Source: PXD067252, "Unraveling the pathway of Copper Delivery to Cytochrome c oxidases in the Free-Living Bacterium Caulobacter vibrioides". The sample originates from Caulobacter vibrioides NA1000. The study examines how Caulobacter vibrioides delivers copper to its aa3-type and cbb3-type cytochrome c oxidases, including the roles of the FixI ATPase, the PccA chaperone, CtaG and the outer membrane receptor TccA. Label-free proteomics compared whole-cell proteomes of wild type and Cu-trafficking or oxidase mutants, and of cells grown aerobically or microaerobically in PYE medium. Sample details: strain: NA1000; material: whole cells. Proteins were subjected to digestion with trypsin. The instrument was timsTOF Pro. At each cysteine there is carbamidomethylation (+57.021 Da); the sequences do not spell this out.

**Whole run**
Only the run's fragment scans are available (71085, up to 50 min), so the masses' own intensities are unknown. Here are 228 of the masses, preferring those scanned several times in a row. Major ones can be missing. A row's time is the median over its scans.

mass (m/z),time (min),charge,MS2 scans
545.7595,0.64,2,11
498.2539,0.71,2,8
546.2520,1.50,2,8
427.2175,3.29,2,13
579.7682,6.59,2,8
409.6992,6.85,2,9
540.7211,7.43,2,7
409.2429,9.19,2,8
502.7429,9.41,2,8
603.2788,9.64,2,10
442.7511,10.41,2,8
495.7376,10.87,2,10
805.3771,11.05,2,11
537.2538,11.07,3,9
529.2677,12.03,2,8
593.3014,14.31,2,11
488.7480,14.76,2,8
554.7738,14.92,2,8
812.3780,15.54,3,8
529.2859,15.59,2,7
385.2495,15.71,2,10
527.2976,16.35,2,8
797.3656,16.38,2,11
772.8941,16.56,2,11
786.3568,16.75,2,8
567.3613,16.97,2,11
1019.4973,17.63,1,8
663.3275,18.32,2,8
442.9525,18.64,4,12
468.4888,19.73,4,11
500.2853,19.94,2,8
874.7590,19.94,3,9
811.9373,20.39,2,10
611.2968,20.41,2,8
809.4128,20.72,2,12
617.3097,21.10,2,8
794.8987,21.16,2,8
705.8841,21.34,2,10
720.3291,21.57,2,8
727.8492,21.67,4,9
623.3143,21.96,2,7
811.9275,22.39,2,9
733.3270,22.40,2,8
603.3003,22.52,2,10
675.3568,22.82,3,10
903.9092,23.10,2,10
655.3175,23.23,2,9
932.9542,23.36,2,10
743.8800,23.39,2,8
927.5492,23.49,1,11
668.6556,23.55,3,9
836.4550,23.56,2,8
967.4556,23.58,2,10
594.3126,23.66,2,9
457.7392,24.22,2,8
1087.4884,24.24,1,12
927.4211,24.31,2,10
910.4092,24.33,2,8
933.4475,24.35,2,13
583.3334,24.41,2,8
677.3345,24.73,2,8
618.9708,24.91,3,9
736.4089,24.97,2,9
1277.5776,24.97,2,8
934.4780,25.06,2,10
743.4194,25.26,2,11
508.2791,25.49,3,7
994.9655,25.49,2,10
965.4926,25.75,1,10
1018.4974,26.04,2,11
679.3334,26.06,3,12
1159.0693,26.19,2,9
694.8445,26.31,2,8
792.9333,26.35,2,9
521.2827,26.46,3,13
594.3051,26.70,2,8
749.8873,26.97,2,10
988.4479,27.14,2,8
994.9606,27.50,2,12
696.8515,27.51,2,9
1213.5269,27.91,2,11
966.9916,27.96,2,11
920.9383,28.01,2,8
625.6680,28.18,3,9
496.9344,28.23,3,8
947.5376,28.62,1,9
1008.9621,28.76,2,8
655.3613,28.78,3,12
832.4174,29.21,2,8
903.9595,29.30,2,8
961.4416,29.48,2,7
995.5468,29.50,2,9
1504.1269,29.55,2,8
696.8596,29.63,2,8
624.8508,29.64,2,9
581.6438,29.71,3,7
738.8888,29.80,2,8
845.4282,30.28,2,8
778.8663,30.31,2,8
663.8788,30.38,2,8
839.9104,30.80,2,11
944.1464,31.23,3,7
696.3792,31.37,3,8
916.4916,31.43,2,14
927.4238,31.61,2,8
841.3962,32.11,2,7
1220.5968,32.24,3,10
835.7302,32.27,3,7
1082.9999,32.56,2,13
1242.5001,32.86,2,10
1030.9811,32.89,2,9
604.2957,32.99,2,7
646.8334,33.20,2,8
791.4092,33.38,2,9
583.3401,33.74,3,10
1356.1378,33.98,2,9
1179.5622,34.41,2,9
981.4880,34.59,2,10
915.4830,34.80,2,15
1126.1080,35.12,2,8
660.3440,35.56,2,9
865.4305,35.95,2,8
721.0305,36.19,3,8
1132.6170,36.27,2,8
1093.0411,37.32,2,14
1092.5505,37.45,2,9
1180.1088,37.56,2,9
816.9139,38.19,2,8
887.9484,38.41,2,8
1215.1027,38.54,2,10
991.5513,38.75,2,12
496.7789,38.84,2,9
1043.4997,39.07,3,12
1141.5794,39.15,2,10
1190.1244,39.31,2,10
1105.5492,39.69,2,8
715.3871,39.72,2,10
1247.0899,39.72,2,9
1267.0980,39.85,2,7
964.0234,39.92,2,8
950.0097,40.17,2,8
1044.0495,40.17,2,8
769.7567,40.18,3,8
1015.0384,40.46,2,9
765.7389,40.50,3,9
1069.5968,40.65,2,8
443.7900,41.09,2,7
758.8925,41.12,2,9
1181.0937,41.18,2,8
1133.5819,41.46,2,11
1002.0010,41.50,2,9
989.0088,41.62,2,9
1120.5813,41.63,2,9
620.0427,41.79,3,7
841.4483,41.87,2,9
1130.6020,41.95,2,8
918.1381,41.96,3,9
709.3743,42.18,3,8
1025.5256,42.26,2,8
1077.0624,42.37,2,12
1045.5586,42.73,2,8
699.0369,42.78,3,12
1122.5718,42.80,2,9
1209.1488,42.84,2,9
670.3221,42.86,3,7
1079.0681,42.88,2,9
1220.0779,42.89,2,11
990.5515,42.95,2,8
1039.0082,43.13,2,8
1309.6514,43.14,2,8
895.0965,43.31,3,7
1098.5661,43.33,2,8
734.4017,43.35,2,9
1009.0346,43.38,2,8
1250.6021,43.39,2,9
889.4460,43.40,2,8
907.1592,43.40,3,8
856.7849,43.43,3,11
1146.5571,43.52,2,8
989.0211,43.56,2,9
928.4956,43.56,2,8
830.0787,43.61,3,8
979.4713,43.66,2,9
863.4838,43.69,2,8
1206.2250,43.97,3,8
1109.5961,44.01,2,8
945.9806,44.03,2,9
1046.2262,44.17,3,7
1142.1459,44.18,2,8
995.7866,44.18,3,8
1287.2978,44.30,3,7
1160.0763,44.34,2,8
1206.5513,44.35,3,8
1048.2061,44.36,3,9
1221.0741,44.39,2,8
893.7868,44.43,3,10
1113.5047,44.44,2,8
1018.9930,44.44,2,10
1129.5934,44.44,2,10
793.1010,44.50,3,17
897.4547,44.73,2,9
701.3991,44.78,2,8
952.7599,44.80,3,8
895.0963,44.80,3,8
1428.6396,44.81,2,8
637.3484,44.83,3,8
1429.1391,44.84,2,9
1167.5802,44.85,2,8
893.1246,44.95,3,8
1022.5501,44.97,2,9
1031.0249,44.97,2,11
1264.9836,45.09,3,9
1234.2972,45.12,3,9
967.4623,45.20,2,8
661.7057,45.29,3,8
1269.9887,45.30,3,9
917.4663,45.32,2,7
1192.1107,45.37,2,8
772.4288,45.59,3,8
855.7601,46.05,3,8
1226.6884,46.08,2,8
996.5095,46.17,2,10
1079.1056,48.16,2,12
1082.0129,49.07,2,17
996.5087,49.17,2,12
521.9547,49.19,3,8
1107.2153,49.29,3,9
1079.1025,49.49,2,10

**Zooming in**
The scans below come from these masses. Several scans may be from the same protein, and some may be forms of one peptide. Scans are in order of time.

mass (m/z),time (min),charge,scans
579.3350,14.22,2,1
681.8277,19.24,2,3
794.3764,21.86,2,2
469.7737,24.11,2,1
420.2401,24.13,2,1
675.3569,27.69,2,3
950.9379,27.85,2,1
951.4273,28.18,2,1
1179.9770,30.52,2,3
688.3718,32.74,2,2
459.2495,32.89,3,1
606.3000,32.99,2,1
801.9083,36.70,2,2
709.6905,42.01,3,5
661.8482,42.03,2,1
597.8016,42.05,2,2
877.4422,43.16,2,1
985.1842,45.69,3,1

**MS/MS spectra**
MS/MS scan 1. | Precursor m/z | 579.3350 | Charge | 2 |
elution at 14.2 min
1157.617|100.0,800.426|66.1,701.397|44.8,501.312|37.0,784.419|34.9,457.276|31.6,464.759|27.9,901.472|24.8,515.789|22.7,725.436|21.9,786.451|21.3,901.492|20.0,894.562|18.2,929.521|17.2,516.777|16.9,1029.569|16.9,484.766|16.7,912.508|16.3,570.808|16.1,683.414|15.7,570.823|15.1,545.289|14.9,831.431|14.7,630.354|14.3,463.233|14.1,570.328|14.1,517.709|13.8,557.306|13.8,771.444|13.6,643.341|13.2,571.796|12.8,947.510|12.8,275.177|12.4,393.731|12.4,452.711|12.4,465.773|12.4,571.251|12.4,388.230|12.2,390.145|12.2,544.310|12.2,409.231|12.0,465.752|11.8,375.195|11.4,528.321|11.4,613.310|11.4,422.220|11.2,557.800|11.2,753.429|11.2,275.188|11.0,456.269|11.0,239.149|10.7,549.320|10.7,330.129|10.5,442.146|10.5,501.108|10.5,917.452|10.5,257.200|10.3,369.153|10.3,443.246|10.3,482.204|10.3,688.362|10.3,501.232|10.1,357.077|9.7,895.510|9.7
Annotated peaks: 701.397: y7 | 501.312: y5 | 457.276: b4 | 901.472: y9 | 1029.569: y10 | 912.508: b9 | 570.823: precursor-NH3^2+ | 630.354: y6 | 570.328: precursor-H2O^2+ | 388.230: y4 | 528.321: b5 | 753.429: b7-NH3 | 330.129: internal EAE | 257.200: b2
Candidates:
  KKAEAELAAAR, probability 99%

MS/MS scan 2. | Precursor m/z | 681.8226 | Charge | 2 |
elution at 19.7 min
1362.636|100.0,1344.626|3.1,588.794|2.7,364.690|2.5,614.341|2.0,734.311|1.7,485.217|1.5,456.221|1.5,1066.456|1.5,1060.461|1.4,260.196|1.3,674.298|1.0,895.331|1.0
Annotated peaks: 1362.636: precursor | 588.794: y10^2+ | 364.690: y6^2+ | 614.341: y5 | 1060.461: y9-NH3
Candidates:
  GEVSFDNEGRPR, probability 90%

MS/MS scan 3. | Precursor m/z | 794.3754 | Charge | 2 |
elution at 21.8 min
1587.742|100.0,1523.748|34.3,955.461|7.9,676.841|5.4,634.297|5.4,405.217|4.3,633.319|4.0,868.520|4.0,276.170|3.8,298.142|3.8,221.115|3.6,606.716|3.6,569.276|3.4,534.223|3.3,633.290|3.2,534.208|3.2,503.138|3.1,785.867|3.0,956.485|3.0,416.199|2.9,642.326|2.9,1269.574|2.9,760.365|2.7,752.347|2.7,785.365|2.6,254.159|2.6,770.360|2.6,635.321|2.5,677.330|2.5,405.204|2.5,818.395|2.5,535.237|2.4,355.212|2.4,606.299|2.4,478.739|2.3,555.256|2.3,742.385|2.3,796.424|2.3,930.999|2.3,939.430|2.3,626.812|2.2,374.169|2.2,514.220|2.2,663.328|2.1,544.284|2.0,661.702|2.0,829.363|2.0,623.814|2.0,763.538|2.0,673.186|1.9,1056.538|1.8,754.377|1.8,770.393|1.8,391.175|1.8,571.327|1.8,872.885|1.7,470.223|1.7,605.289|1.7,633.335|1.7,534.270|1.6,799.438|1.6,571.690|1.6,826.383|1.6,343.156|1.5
Annotated peaks: 1587.742: precursor | 955.461: y8 | 633.319: y5 | 276.170: y2 | 534.223: b5 | 633.290: b6 | 785.867: precursor-NH3^2+ | 752.347: b7-H2O | 785.365: precursor-H2O^2+ | 770.360: b7 | 405.204: y3 | 818.395: y7 | 470.223: b5-CH4SO
Candidates:
  TAM[+15.9949]VDVHGQLDETR, probability 90%

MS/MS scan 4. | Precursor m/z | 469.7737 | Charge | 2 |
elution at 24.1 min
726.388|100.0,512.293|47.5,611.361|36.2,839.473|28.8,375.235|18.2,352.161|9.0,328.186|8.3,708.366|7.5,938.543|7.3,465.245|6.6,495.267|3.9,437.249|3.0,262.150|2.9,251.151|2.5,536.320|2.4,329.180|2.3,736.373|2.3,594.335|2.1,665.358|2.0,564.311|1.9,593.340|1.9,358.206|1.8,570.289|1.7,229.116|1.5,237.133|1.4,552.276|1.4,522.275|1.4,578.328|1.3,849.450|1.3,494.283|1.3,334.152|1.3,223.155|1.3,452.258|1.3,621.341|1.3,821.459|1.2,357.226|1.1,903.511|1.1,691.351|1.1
Annotated peaks: 726.388: y6 | 512.293: y4 | 611.361: y5 | 839.473: y7 | 375.235: y3 | 352.161: internal DVH | 328.186: b3 | 938.543: precursor | 465.245: internal IDVH | 495.267: y4-NH3 | 437.249: internal VHIS | 262.150: y2 | 251.151: internal HI | 536.320: a5 | 594.335: y5-NH3 | 564.311: b5 | 358.206: y3-NH3 | 229.116: internal ID | 237.133: internal VH | 494.283: y4-H2O | 223.155: internal HI-CO | 821.459: y7-H2O | 357.226: y3-H2O
Candidates:
  VIDVHISR, probability 99%

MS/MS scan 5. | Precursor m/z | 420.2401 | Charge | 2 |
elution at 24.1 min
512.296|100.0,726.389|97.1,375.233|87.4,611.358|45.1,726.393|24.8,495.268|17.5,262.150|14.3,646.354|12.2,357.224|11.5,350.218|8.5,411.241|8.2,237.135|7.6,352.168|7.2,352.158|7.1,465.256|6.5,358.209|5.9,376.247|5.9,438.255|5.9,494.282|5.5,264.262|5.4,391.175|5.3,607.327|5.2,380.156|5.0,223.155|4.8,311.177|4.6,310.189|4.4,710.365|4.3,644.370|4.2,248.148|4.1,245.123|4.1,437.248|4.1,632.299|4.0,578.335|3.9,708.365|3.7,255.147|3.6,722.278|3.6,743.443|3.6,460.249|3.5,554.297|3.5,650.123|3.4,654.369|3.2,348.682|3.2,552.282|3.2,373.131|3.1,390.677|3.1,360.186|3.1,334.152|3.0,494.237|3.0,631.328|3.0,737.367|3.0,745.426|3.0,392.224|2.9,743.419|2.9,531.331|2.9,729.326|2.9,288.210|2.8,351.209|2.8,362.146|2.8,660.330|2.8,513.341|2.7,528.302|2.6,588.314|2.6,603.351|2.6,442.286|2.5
Relative to scan 4, this peptide measures about 99.07 Da lighter. The peaks in common include that scan's y2, y3, y4, y5 and y6.
Annotated peaks: 512.296: y4 | 726.389: y6 | 375.233: y3 | 611.358: y5 | 495.268: y4-NH3 | 262.150: y2 | 357.224: y3-H2O | 350.218: internal VHI | 411.241: precursor-H2O^2+ | 237.135: internal VH | 358.209: y3-NH3 | 494.282: y4-H2O | 245.123: y2-NH3 | 437.248: internal VHIS | 578.335: b5 | 708.365: y6-H2O
Candidates:
  IDVHISR, probability 99%

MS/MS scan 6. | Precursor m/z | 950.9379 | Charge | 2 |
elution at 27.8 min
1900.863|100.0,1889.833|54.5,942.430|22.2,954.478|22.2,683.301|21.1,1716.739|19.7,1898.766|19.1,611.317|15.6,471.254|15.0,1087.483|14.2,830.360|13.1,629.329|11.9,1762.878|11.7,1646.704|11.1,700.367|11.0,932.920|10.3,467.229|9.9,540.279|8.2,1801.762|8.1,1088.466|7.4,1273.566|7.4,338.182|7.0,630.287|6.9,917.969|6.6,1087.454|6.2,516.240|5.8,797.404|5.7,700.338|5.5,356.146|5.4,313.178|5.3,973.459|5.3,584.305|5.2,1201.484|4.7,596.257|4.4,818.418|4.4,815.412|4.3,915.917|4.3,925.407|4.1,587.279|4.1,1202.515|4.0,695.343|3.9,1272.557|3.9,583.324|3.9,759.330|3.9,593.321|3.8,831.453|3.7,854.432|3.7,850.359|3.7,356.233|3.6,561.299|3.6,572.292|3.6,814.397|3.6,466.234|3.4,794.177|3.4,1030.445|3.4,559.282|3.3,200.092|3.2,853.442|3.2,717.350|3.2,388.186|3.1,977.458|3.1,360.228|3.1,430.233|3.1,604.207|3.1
Annotated peaks: 1900.863: precursor | 942.430: precursor-NH3^2+ | 683.301: y5 | 1716.739: y16 | 611.317: b7-H2O | 471.254: b5 | 1087.483: y9 | 830.360: y6 | 629.329: b7 | 700.367: b8 | 467.229: y3 | 540.279: b6-H2O | 338.182: y2 | 596.257: y4 | 1272.557: y11 | 759.330: y14^2+ | 850.359: y16-NH3^2+ | 814.397: b9 | 1030.445: y8
Candidates:
  AIAQSSAANGEAFSEEYR, probability 99%

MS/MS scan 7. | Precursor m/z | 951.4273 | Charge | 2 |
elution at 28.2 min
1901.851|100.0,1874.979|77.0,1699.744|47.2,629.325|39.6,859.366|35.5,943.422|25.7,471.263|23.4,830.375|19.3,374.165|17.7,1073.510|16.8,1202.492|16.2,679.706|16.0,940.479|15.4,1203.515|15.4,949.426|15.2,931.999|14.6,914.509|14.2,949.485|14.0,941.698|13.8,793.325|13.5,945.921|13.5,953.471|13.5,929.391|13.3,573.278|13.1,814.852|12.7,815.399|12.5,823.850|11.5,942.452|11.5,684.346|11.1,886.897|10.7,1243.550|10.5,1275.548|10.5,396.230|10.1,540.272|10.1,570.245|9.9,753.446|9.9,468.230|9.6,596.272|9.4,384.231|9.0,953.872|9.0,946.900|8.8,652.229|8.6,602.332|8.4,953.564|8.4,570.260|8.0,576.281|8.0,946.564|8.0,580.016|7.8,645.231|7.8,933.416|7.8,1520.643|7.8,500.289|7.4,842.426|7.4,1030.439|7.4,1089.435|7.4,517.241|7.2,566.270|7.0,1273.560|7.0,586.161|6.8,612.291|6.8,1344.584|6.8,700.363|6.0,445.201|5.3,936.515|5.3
Compared with scan 6, this peptide measures about 0.98 Da heavier. The peaks in common include that scan's b5, b7, b8, y6 and y8.
Annotated peaks: 1901.851: precursor | 1699.744: y16-H2O | 629.325: b7 | 859.366: y16^2+ | 471.263: b5 | 830.375: y6 | 1202.492: y10 | 814.852: y15-H2O^2+ | 815.399: b9 | 823.850: y15^2+ | 540.272: b6-H2O | 596.272: y4 | 384.231: b4 | 1030.439: y8 | 612.291: b7-NH3 | 1344.584: y12 | 700.363: b8
Candidates:
  AIAQSSAAN[+0.9840]GEAFSEEYR, probability 98%

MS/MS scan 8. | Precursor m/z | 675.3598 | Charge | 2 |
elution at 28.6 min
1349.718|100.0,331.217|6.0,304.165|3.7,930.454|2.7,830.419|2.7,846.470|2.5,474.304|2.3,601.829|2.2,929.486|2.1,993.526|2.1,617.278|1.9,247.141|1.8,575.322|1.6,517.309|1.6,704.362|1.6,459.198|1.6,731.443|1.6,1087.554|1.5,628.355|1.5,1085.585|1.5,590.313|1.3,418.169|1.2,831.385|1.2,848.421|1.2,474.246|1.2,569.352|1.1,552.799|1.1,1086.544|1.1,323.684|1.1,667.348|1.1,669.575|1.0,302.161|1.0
Annotated peaks: 1349.718: precursor | 331.217: y2 | 304.165: b3 | 930.454: y8-NH3 | 830.419: y7-H2O | 601.829: y11^2+ | 929.486: y8-H2O | 247.141: b2 | 704.362: b7 | 628.355: y5-H2O | 1085.585: y10-H2O | 831.385: y7-NH3 | 848.421: y7 | 474.246: y8^2+ | 1086.544: y10-NH3
Candidates:
  FVGVVSDVTDRR, probability 99%

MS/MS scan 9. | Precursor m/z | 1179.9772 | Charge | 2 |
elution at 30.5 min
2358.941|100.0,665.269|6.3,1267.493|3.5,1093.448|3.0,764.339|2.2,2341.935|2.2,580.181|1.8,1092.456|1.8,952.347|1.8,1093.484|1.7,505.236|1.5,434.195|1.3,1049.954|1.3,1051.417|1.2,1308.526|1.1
Annotated peaks: 2358.941: precursor | 665.269: y6 | 1267.493: b12 | 764.339: y7 | 580.181: b5 | 1092.456: y10 | 952.347: b9 | 505.236: y5 | 434.195: y4 | 1051.417: b10 | 1308.526: y12
Candidates:
  TCGTCGSLDVTDPCAVCADGSR, probability 90%

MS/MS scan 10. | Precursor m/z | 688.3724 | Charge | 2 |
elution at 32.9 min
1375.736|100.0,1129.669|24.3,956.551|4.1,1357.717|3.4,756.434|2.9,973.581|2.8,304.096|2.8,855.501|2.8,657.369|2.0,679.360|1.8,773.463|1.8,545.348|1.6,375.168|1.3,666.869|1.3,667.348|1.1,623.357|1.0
Annotated peaks: 1375.736: precursor | 1129.669: y10 | 956.551: y8-NH3 | 756.434: y6-NH3 | 973.581: y8 | 304.096: b3 | 855.501: y7-NH3 | 657.369: y5-NH3 | 679.360: precursor-H2O^2+ | 773.463: y6 | 545.348: y4
Candidates:
  MDGVTVVETLRR, probability 90%

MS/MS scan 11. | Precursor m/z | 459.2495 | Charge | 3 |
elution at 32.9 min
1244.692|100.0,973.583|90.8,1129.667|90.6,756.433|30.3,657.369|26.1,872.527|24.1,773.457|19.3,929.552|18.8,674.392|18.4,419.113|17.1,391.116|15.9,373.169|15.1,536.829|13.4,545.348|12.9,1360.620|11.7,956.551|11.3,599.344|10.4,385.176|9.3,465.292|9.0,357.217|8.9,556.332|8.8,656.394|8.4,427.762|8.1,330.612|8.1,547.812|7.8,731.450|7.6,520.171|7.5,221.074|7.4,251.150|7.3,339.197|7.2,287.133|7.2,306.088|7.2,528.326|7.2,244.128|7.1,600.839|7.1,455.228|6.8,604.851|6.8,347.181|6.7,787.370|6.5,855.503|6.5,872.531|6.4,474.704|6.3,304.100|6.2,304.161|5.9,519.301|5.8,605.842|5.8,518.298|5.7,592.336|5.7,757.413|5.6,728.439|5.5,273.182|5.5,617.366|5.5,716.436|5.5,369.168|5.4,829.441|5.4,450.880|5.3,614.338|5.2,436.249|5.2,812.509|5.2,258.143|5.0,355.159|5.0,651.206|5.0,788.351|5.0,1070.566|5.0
The same neutral mass as scan 10, in a different charge state and at about the same time. Recurring here: that scan's b3, y4, y6, y8 and y10.
Annotated peaks: 1244.692: y11 | 973.583: y8 | 1129.667: y10 | 756.433: y6-NH3 | 657.369: y5-NH3 | 773.457: y6 | 674.392: y5 | 373.169: internal DGVT | 536.829: y9^2+ | 545.348: y4 | 956.551: y8-NH3 | 556.332: y10-H2O^2+ | 656.394: y5-H2O | 427.762: y7-H2O^2+ | 528.326: y4-NH3 | 855.503: y7-NH3 | 872.531: y7 | 304.100: b3 | 273.182: y4^2+ | 614.338: y11-NH3^2+ | 258.143: internal GVT
Candidates:
  MDGVTVVETLRR, probability 99%

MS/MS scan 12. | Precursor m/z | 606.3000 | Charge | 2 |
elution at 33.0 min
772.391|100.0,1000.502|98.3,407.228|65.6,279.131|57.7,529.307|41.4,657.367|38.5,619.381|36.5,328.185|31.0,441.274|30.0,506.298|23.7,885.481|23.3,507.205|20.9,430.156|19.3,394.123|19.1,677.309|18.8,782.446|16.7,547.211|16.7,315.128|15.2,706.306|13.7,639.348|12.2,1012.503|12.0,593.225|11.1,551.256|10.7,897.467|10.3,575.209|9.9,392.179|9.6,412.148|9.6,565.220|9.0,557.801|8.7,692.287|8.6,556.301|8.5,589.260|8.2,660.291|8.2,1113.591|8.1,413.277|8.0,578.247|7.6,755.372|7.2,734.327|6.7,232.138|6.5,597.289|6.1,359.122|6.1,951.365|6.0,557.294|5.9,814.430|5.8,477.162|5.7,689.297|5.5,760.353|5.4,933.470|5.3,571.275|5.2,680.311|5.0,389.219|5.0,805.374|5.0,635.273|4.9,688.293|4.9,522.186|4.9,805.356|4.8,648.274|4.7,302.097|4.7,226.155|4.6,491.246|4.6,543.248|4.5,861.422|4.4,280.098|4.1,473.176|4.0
Annotated peaks: 407.228: y3 | 279.131: y2 | 619.381: y5 | 506.298: y4 | 507.205: internal DDYL | 430.156: b5 | 394.123: internal DDY | 782.446: y6 | 315.128: b4 | 706.306: b7 | 1012.503: y8 | 593.225: b6 | 897.467: y7 | 575.209: b6-H2O | 392.179: internal DYL | 412.148: b5-H2O | 597.289: precursor-H2O^2+ | 359.122: internal GADD | 933.470: b9 | 389.219: y3-H2O | 805.374: b8 | 688.293: b7-H2O | 302.097: internal ADD
Candidates:
  AGADDYLVKPY, probability 99%

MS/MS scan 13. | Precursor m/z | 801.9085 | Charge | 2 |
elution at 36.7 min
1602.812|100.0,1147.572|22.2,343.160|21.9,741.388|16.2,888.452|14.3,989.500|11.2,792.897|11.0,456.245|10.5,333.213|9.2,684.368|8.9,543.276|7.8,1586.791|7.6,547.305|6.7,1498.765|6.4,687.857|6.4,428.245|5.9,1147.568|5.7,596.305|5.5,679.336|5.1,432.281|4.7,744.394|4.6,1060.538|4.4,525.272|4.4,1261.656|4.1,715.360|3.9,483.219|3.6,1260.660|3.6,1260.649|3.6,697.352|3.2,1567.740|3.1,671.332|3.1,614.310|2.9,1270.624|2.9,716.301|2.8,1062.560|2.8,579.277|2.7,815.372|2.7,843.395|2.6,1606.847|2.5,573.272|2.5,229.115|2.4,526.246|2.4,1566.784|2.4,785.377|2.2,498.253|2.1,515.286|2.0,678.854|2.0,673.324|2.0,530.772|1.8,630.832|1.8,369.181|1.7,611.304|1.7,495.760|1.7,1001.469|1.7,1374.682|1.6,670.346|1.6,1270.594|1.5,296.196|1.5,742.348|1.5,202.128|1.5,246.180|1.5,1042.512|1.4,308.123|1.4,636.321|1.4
Annotated peaks: 1602.812: precursor | 1147.572: y11 | 343.160: b3 | 741.388: y7 | 888.452: y8 | 989.500: y9 | 792.897: precursor-H2O^2+ | 456.245: b4 | 333.213: y3 | 684.368: y6 | 543.276: b5 | 547.305: y5 | 687.857: y13^2+ | 596.305: b6-H2O | 432.281: y4 | 744.394: y14^2+ | 1060.538: y10 | 525.272: b5-H2O | 1261.656: y12 iso1 | 715.360: b7 | 1260.660: y12 | 697.352: b7-H2O | 614.310: b6 | 229.115: b2 | 526.246: b5-NH3 | 678.854: y13-H2O^2+ | 530.772: y10^2+ | 630.832: y12^2+ | 1374.682: y13 | 1270.594: b12 | 246.180: y2
Candidates:
  DLNLSATFGHDVSVK, probability 99%

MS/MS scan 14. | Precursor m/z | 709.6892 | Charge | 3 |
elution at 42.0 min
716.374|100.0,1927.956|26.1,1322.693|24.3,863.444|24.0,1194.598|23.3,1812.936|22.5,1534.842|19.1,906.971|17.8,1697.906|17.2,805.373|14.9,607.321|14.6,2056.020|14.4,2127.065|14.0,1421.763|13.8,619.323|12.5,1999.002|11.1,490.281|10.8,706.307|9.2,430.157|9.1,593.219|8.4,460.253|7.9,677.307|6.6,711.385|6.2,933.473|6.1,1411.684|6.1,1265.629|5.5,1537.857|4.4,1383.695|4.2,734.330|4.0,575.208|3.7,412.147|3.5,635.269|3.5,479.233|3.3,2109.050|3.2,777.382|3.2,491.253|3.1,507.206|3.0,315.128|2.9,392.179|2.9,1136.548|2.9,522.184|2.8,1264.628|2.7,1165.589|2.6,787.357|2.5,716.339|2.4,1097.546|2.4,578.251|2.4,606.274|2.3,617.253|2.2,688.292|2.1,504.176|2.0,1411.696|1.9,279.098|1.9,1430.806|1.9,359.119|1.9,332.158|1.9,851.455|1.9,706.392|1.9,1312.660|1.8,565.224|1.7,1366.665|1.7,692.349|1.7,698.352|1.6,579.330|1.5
Relative to scan 12, this peptide measures about 915.46 Da heavier. Shared peaks include that scan's b4, b5, b6, b7, b8 and b9. Shifted by that mass: that scan's y2 to 1194.598 (y10 here), y3 to 1322.693 (y11 here), y4 to 1421.763 (y12 here), y5 to 1534.842 (y13 here), y6 to 1697.906 (y14 here).
Annotated peaks: 716.374: y6 | 1927.956: y16 | 1322.693: y11 | 863.444: y7 | 1194.598: y10 | 1812.936: y15 | 1534.842: y13 | 906.971: y15^2+ | 1697.906: y14 | 805.373: b8 | 2056.020: y18 | 2127.065: precursor | 1421.763: y12 | 619.323: y5 | 1999.002: y17 | 490.281: y4 | 706.307: b7 | 430.157: b5 | 593.219: b6 | 460.253: internal KPYA | 711.385: y12^2+ | 933.473: b9 | 1411.684: b13 | 1383.695: a13 | 575.208: b6-H2O | 412.147: b5-H2O | 777.382: a8 | 491.253: internal DYLV | 507.206: internal DDYL | 315.128: b4 | 392.179: internal DYL | 1264.628: b12 | 787.357: b8-H2O | 1097.546: y9 | 688.292: b7-H2O | 279.098: internal DY | 359.119: internal GADD | 332.158: internal PYA | 565.224: a6
Candidates:
  AGADDYLVKPYAFPELMAR, probability 99%

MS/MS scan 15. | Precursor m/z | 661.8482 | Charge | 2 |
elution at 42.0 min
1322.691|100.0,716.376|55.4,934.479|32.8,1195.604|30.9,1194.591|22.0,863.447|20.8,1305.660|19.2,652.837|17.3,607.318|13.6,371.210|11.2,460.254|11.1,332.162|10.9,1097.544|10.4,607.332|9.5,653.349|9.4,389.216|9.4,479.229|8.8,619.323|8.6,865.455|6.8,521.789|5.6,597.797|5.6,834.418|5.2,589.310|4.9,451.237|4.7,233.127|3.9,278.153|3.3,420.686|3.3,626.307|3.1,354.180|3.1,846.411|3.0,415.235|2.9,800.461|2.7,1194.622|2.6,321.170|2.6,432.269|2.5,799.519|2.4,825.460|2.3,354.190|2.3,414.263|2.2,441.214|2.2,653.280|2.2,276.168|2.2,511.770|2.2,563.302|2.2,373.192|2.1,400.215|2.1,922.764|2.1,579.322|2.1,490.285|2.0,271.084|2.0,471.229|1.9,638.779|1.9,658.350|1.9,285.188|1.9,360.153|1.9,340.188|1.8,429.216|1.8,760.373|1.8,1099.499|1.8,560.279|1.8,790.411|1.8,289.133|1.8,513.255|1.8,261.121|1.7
Compared with scan 14, the neutral mass is about 804.36 Da lighter. Shared peaks include that scan's y4, y5, y6, y7, y9 and y10. Moved by the same mass: scan 14's b12 to 460.254 (b4 here), b13 to 607.318 (b5 here).
Annotated peaks: 1322.691: precursor | 716.376: y6 | 934.479: y8 | 1195.604: y10 iso1 | 1194.591: y10 | 863.447: y7 | 652.837: precursor-H2O^2+ | 607.318: b5 | 371.210: b3-H2O | 460.254: b4 | 332.162: internal PYA | 1097.544: y9 | 389.216: b3 | 479.229: internal PYAF | 619.323: y5 | 597.797: y10^2+ | 589.310: b5-H2O | 233.127: internal PY-CO | 846.411: y7-NH3 | 490.285: y4 | 471.229: internal PELM | 340.188: internal PEL | 261.121: internal PY
Candidates:
  KPYAFPELMAR, probability 99%

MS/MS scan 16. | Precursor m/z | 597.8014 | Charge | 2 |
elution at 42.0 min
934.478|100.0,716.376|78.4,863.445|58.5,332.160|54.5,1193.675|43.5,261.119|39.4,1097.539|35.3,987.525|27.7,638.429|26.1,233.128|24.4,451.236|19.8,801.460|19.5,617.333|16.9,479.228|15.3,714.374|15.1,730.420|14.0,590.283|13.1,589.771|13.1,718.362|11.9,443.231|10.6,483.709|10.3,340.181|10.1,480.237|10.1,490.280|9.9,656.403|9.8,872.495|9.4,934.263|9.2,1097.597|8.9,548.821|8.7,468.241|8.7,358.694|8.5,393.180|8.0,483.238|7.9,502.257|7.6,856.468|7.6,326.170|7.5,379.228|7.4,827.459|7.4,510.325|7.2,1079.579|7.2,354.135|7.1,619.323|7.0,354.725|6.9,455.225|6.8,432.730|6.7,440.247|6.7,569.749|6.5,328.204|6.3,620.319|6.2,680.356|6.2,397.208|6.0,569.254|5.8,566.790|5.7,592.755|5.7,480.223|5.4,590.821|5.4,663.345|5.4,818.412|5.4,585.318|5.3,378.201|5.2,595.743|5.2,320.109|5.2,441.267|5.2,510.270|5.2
Against scan 15, the neutral mass is about 128.09 Da lighter. Shared peaks include scan 15's y4, y5, y6, y7, y8 and y9. Moved by the same mass: that scan's b4 to 332.160 (b3 here), b5 to 479.228 (b4 here).
Annotated peaks: 934.478: y8 | 716.376: y6 | 863.445: y7 | 332.160: b3 | 1097.539: y9 | 233.128: a2 | 451.236: a4 | 479.228: b4 | 490.280: y4 | 358.694: y6^2+ | 619.323: y5 | 818.412: b7
Candidates:
  PYAFPELMAR, probability 99%

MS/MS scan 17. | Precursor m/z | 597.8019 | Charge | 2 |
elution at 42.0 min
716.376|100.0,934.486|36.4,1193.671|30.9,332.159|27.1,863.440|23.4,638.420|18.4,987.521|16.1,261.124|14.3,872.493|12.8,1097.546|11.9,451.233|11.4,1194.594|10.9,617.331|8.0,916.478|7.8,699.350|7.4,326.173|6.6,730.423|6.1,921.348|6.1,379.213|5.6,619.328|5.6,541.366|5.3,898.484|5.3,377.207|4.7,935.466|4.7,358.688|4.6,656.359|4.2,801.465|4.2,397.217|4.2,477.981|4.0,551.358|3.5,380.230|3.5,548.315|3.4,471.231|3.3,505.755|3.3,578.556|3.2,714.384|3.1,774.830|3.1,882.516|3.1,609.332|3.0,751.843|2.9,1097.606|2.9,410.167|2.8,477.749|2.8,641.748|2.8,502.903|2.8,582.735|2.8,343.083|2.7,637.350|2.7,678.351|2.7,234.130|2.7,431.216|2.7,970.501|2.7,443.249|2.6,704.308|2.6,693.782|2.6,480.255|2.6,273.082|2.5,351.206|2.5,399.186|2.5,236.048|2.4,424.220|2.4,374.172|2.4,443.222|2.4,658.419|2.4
Same precursor as scan 16 and at about the same time. The peaks in common include that scan's b3, y5, y6, y6^2+, y7, y8 and y9.
Annotated peaks: 716.376: y6 | 934.486: y8 | 332.159: b3 | 863.440: y7 | 261.124: b2 | 1097.546: y9 | 1194.594: precursor | 916.478: y8-H2O | 699.350: y6-NH3 | 619.328: y5 | 358.688: y6^2+ | 374.172: internal FPE
Candidates:
  PYAFPELMAR, probability 99%

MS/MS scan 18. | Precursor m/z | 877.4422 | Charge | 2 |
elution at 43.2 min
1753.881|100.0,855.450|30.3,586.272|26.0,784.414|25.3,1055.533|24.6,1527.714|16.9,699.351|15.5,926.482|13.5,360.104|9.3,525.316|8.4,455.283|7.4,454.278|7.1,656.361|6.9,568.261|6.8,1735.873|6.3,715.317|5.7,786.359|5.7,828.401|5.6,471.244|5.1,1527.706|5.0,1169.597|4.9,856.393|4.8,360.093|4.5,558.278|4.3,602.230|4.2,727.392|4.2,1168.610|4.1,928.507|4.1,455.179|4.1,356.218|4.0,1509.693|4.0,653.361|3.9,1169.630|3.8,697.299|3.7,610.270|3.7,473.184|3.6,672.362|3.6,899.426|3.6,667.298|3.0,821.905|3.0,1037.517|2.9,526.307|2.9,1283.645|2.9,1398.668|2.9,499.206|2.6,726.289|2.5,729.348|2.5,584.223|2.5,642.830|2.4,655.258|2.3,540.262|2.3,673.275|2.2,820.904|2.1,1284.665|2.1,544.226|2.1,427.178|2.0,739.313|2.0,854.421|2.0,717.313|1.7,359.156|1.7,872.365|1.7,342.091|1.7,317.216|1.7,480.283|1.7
Annotated peaks: 1753.881: precursor | 855.450: y9 | 586.272: b5 | 784.414: y8 | 1055.533: y11 | 1527.714: y15 | 699.351: b6 | 926.482: y10 | 360.104: internal EDD | 525.316: y5 | 454.278: y4 | 656.361: y6 | 568.261: b5-H2O | 828.401: b7 | 471.244: b4 | 558.278: a5 | 727.392: y7 | 1168.610: y12 | 356.218: b3 | 1509.693: y15-H2O | 473.184: internal IEDD | 899.426: b8 | 1037.517: y11-H2O | 1283.645: y13 | 1398.668: y14 | 820.904: y16^2+ | 342.091: internal EDD-H2O | 317.216: y3
Candidates:
  IIEDDLEAAGAMAHGLK, probability 99%

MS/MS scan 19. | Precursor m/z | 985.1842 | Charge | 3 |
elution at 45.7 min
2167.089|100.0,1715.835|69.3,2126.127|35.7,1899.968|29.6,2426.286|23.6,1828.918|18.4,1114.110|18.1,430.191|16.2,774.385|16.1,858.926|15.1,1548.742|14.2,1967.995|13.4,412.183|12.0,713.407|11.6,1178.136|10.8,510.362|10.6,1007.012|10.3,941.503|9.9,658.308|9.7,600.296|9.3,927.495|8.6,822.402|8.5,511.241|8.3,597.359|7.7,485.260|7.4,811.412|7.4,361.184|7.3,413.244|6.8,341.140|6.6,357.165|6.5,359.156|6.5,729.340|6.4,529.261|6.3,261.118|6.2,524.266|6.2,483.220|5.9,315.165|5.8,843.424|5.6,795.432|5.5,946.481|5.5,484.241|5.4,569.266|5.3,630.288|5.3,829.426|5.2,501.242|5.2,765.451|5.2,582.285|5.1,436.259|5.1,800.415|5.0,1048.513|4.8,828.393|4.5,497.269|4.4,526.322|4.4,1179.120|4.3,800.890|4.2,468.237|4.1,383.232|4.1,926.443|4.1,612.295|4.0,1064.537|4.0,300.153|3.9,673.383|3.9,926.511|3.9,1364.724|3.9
Annotated peaks: 1715.835: y16 | 2126.127: y20 | 1899.968: y18 | 1828.918: y17 | 430.191: b5 | 774.385: y6 | 412.183: b5-H2O | 1007.012: y19^2+ | 941.503: b10 | 600.296: b7 | 511.241: b6-H2O | 361.184: y3 | 359.156: internal DGSV | 729.340: b8 | 529.261: b6 | 524.266: y9^2+ | 315.165: internal GSVA | 946.481: y8 | 484.241: internal PATVD | 582.285: b7-H2O | 828.393: y7-NH3 | 800.890: y15-H2O^2+ | 383.232: internal LPAT
Candidates:
  VADGSVAEVILALPATVDGQTTAHYIADR, probability 90%

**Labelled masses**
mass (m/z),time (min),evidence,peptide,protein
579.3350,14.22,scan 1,KKAEAELAAAR,histidine kinase (A0A0H3C6I8)
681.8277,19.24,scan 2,GEVSFDNEGRPR,histidine kinase (A0A0H3C6I8)
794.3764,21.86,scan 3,TAM[+15.9949]VDVHGQLDETR,Uncharacterized protein (A0A0H3CBB1)
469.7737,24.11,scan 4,VIDVHISR,Two-component response regulator (A0A0H3CD88)
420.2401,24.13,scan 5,IDVHISR,Two-component response regulator (A0A0H3CD88)
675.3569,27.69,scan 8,FVGVVSDVTDRR,histidine kinase (A0A0H3C6I8)
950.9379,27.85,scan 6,AIAQSSAANGEAFSEEYR,histidine kinase (A0A0H3C6I8)
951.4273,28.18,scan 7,AIAQSSAAN[+0.9840]GEAFSEEYR,histidine kinase (A0A0H3C6I8)
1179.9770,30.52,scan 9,TCGTCGSLDVTDPCAVCADGSR,recR
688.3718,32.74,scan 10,MDGVTVVETLRR,Two-component response regulator (A0A0H3CD88)
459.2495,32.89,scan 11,MDGVTVVETLRR,Two-component response regulator (A0A0H3CD88)
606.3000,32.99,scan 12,AGADDYLVKPY,Two-component response regulator (A0A0H3CD88)
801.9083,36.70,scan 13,DLNLSATFGHDVSVK,Uncharacterized protein (A0A0H3CBB1)
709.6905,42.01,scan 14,AGADDYLVKPYAFPELMAR,Two-component response regulator (A0A0H3CD88)
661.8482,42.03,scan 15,KPYAFPELMAR,Two-component response regulator (A0A0H3CD88)
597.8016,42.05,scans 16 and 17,PYAFPELMAR,Two-component response regulator (A0A0H3CD88)
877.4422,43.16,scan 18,IIEDDLEAAGAMAHGLK,Two-component response regulator (A0A0H3CD88)
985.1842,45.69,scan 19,VADGSVAEVILALPATVDGQTTAHYIADR,recR

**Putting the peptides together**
- Scans 1, 2, 6, 7 and 8: 4 peptides of histidine kinase (CCNA_00879, A0A0H3C6I8). These scans cover residues 241-258, 297-307, 415-426 and 532-543 of its 754 residues.
- Scans 3 and 13: 2 peptides of Uncharacterized protein (CCNA_03325, A0A0H3CBB1). These scans cover residues 41-55 and 68-81 of its 108 residues.
- Scans 4, 5, 10, 11, 12, 14, 15, 16, 17 and 18: 8 peptides of Two-component response regulator (CCNA_02845, A0A0H3CD88). These scans cover residues 5-21, 57-68, 93-111 and 190-197 of its 223 residues.
- Scans 9 and 19: 2 peptides of Recombination protein RecR (recR, B8GYE0). These scans cover residues 58-79 and 133-161 of its 200 residues.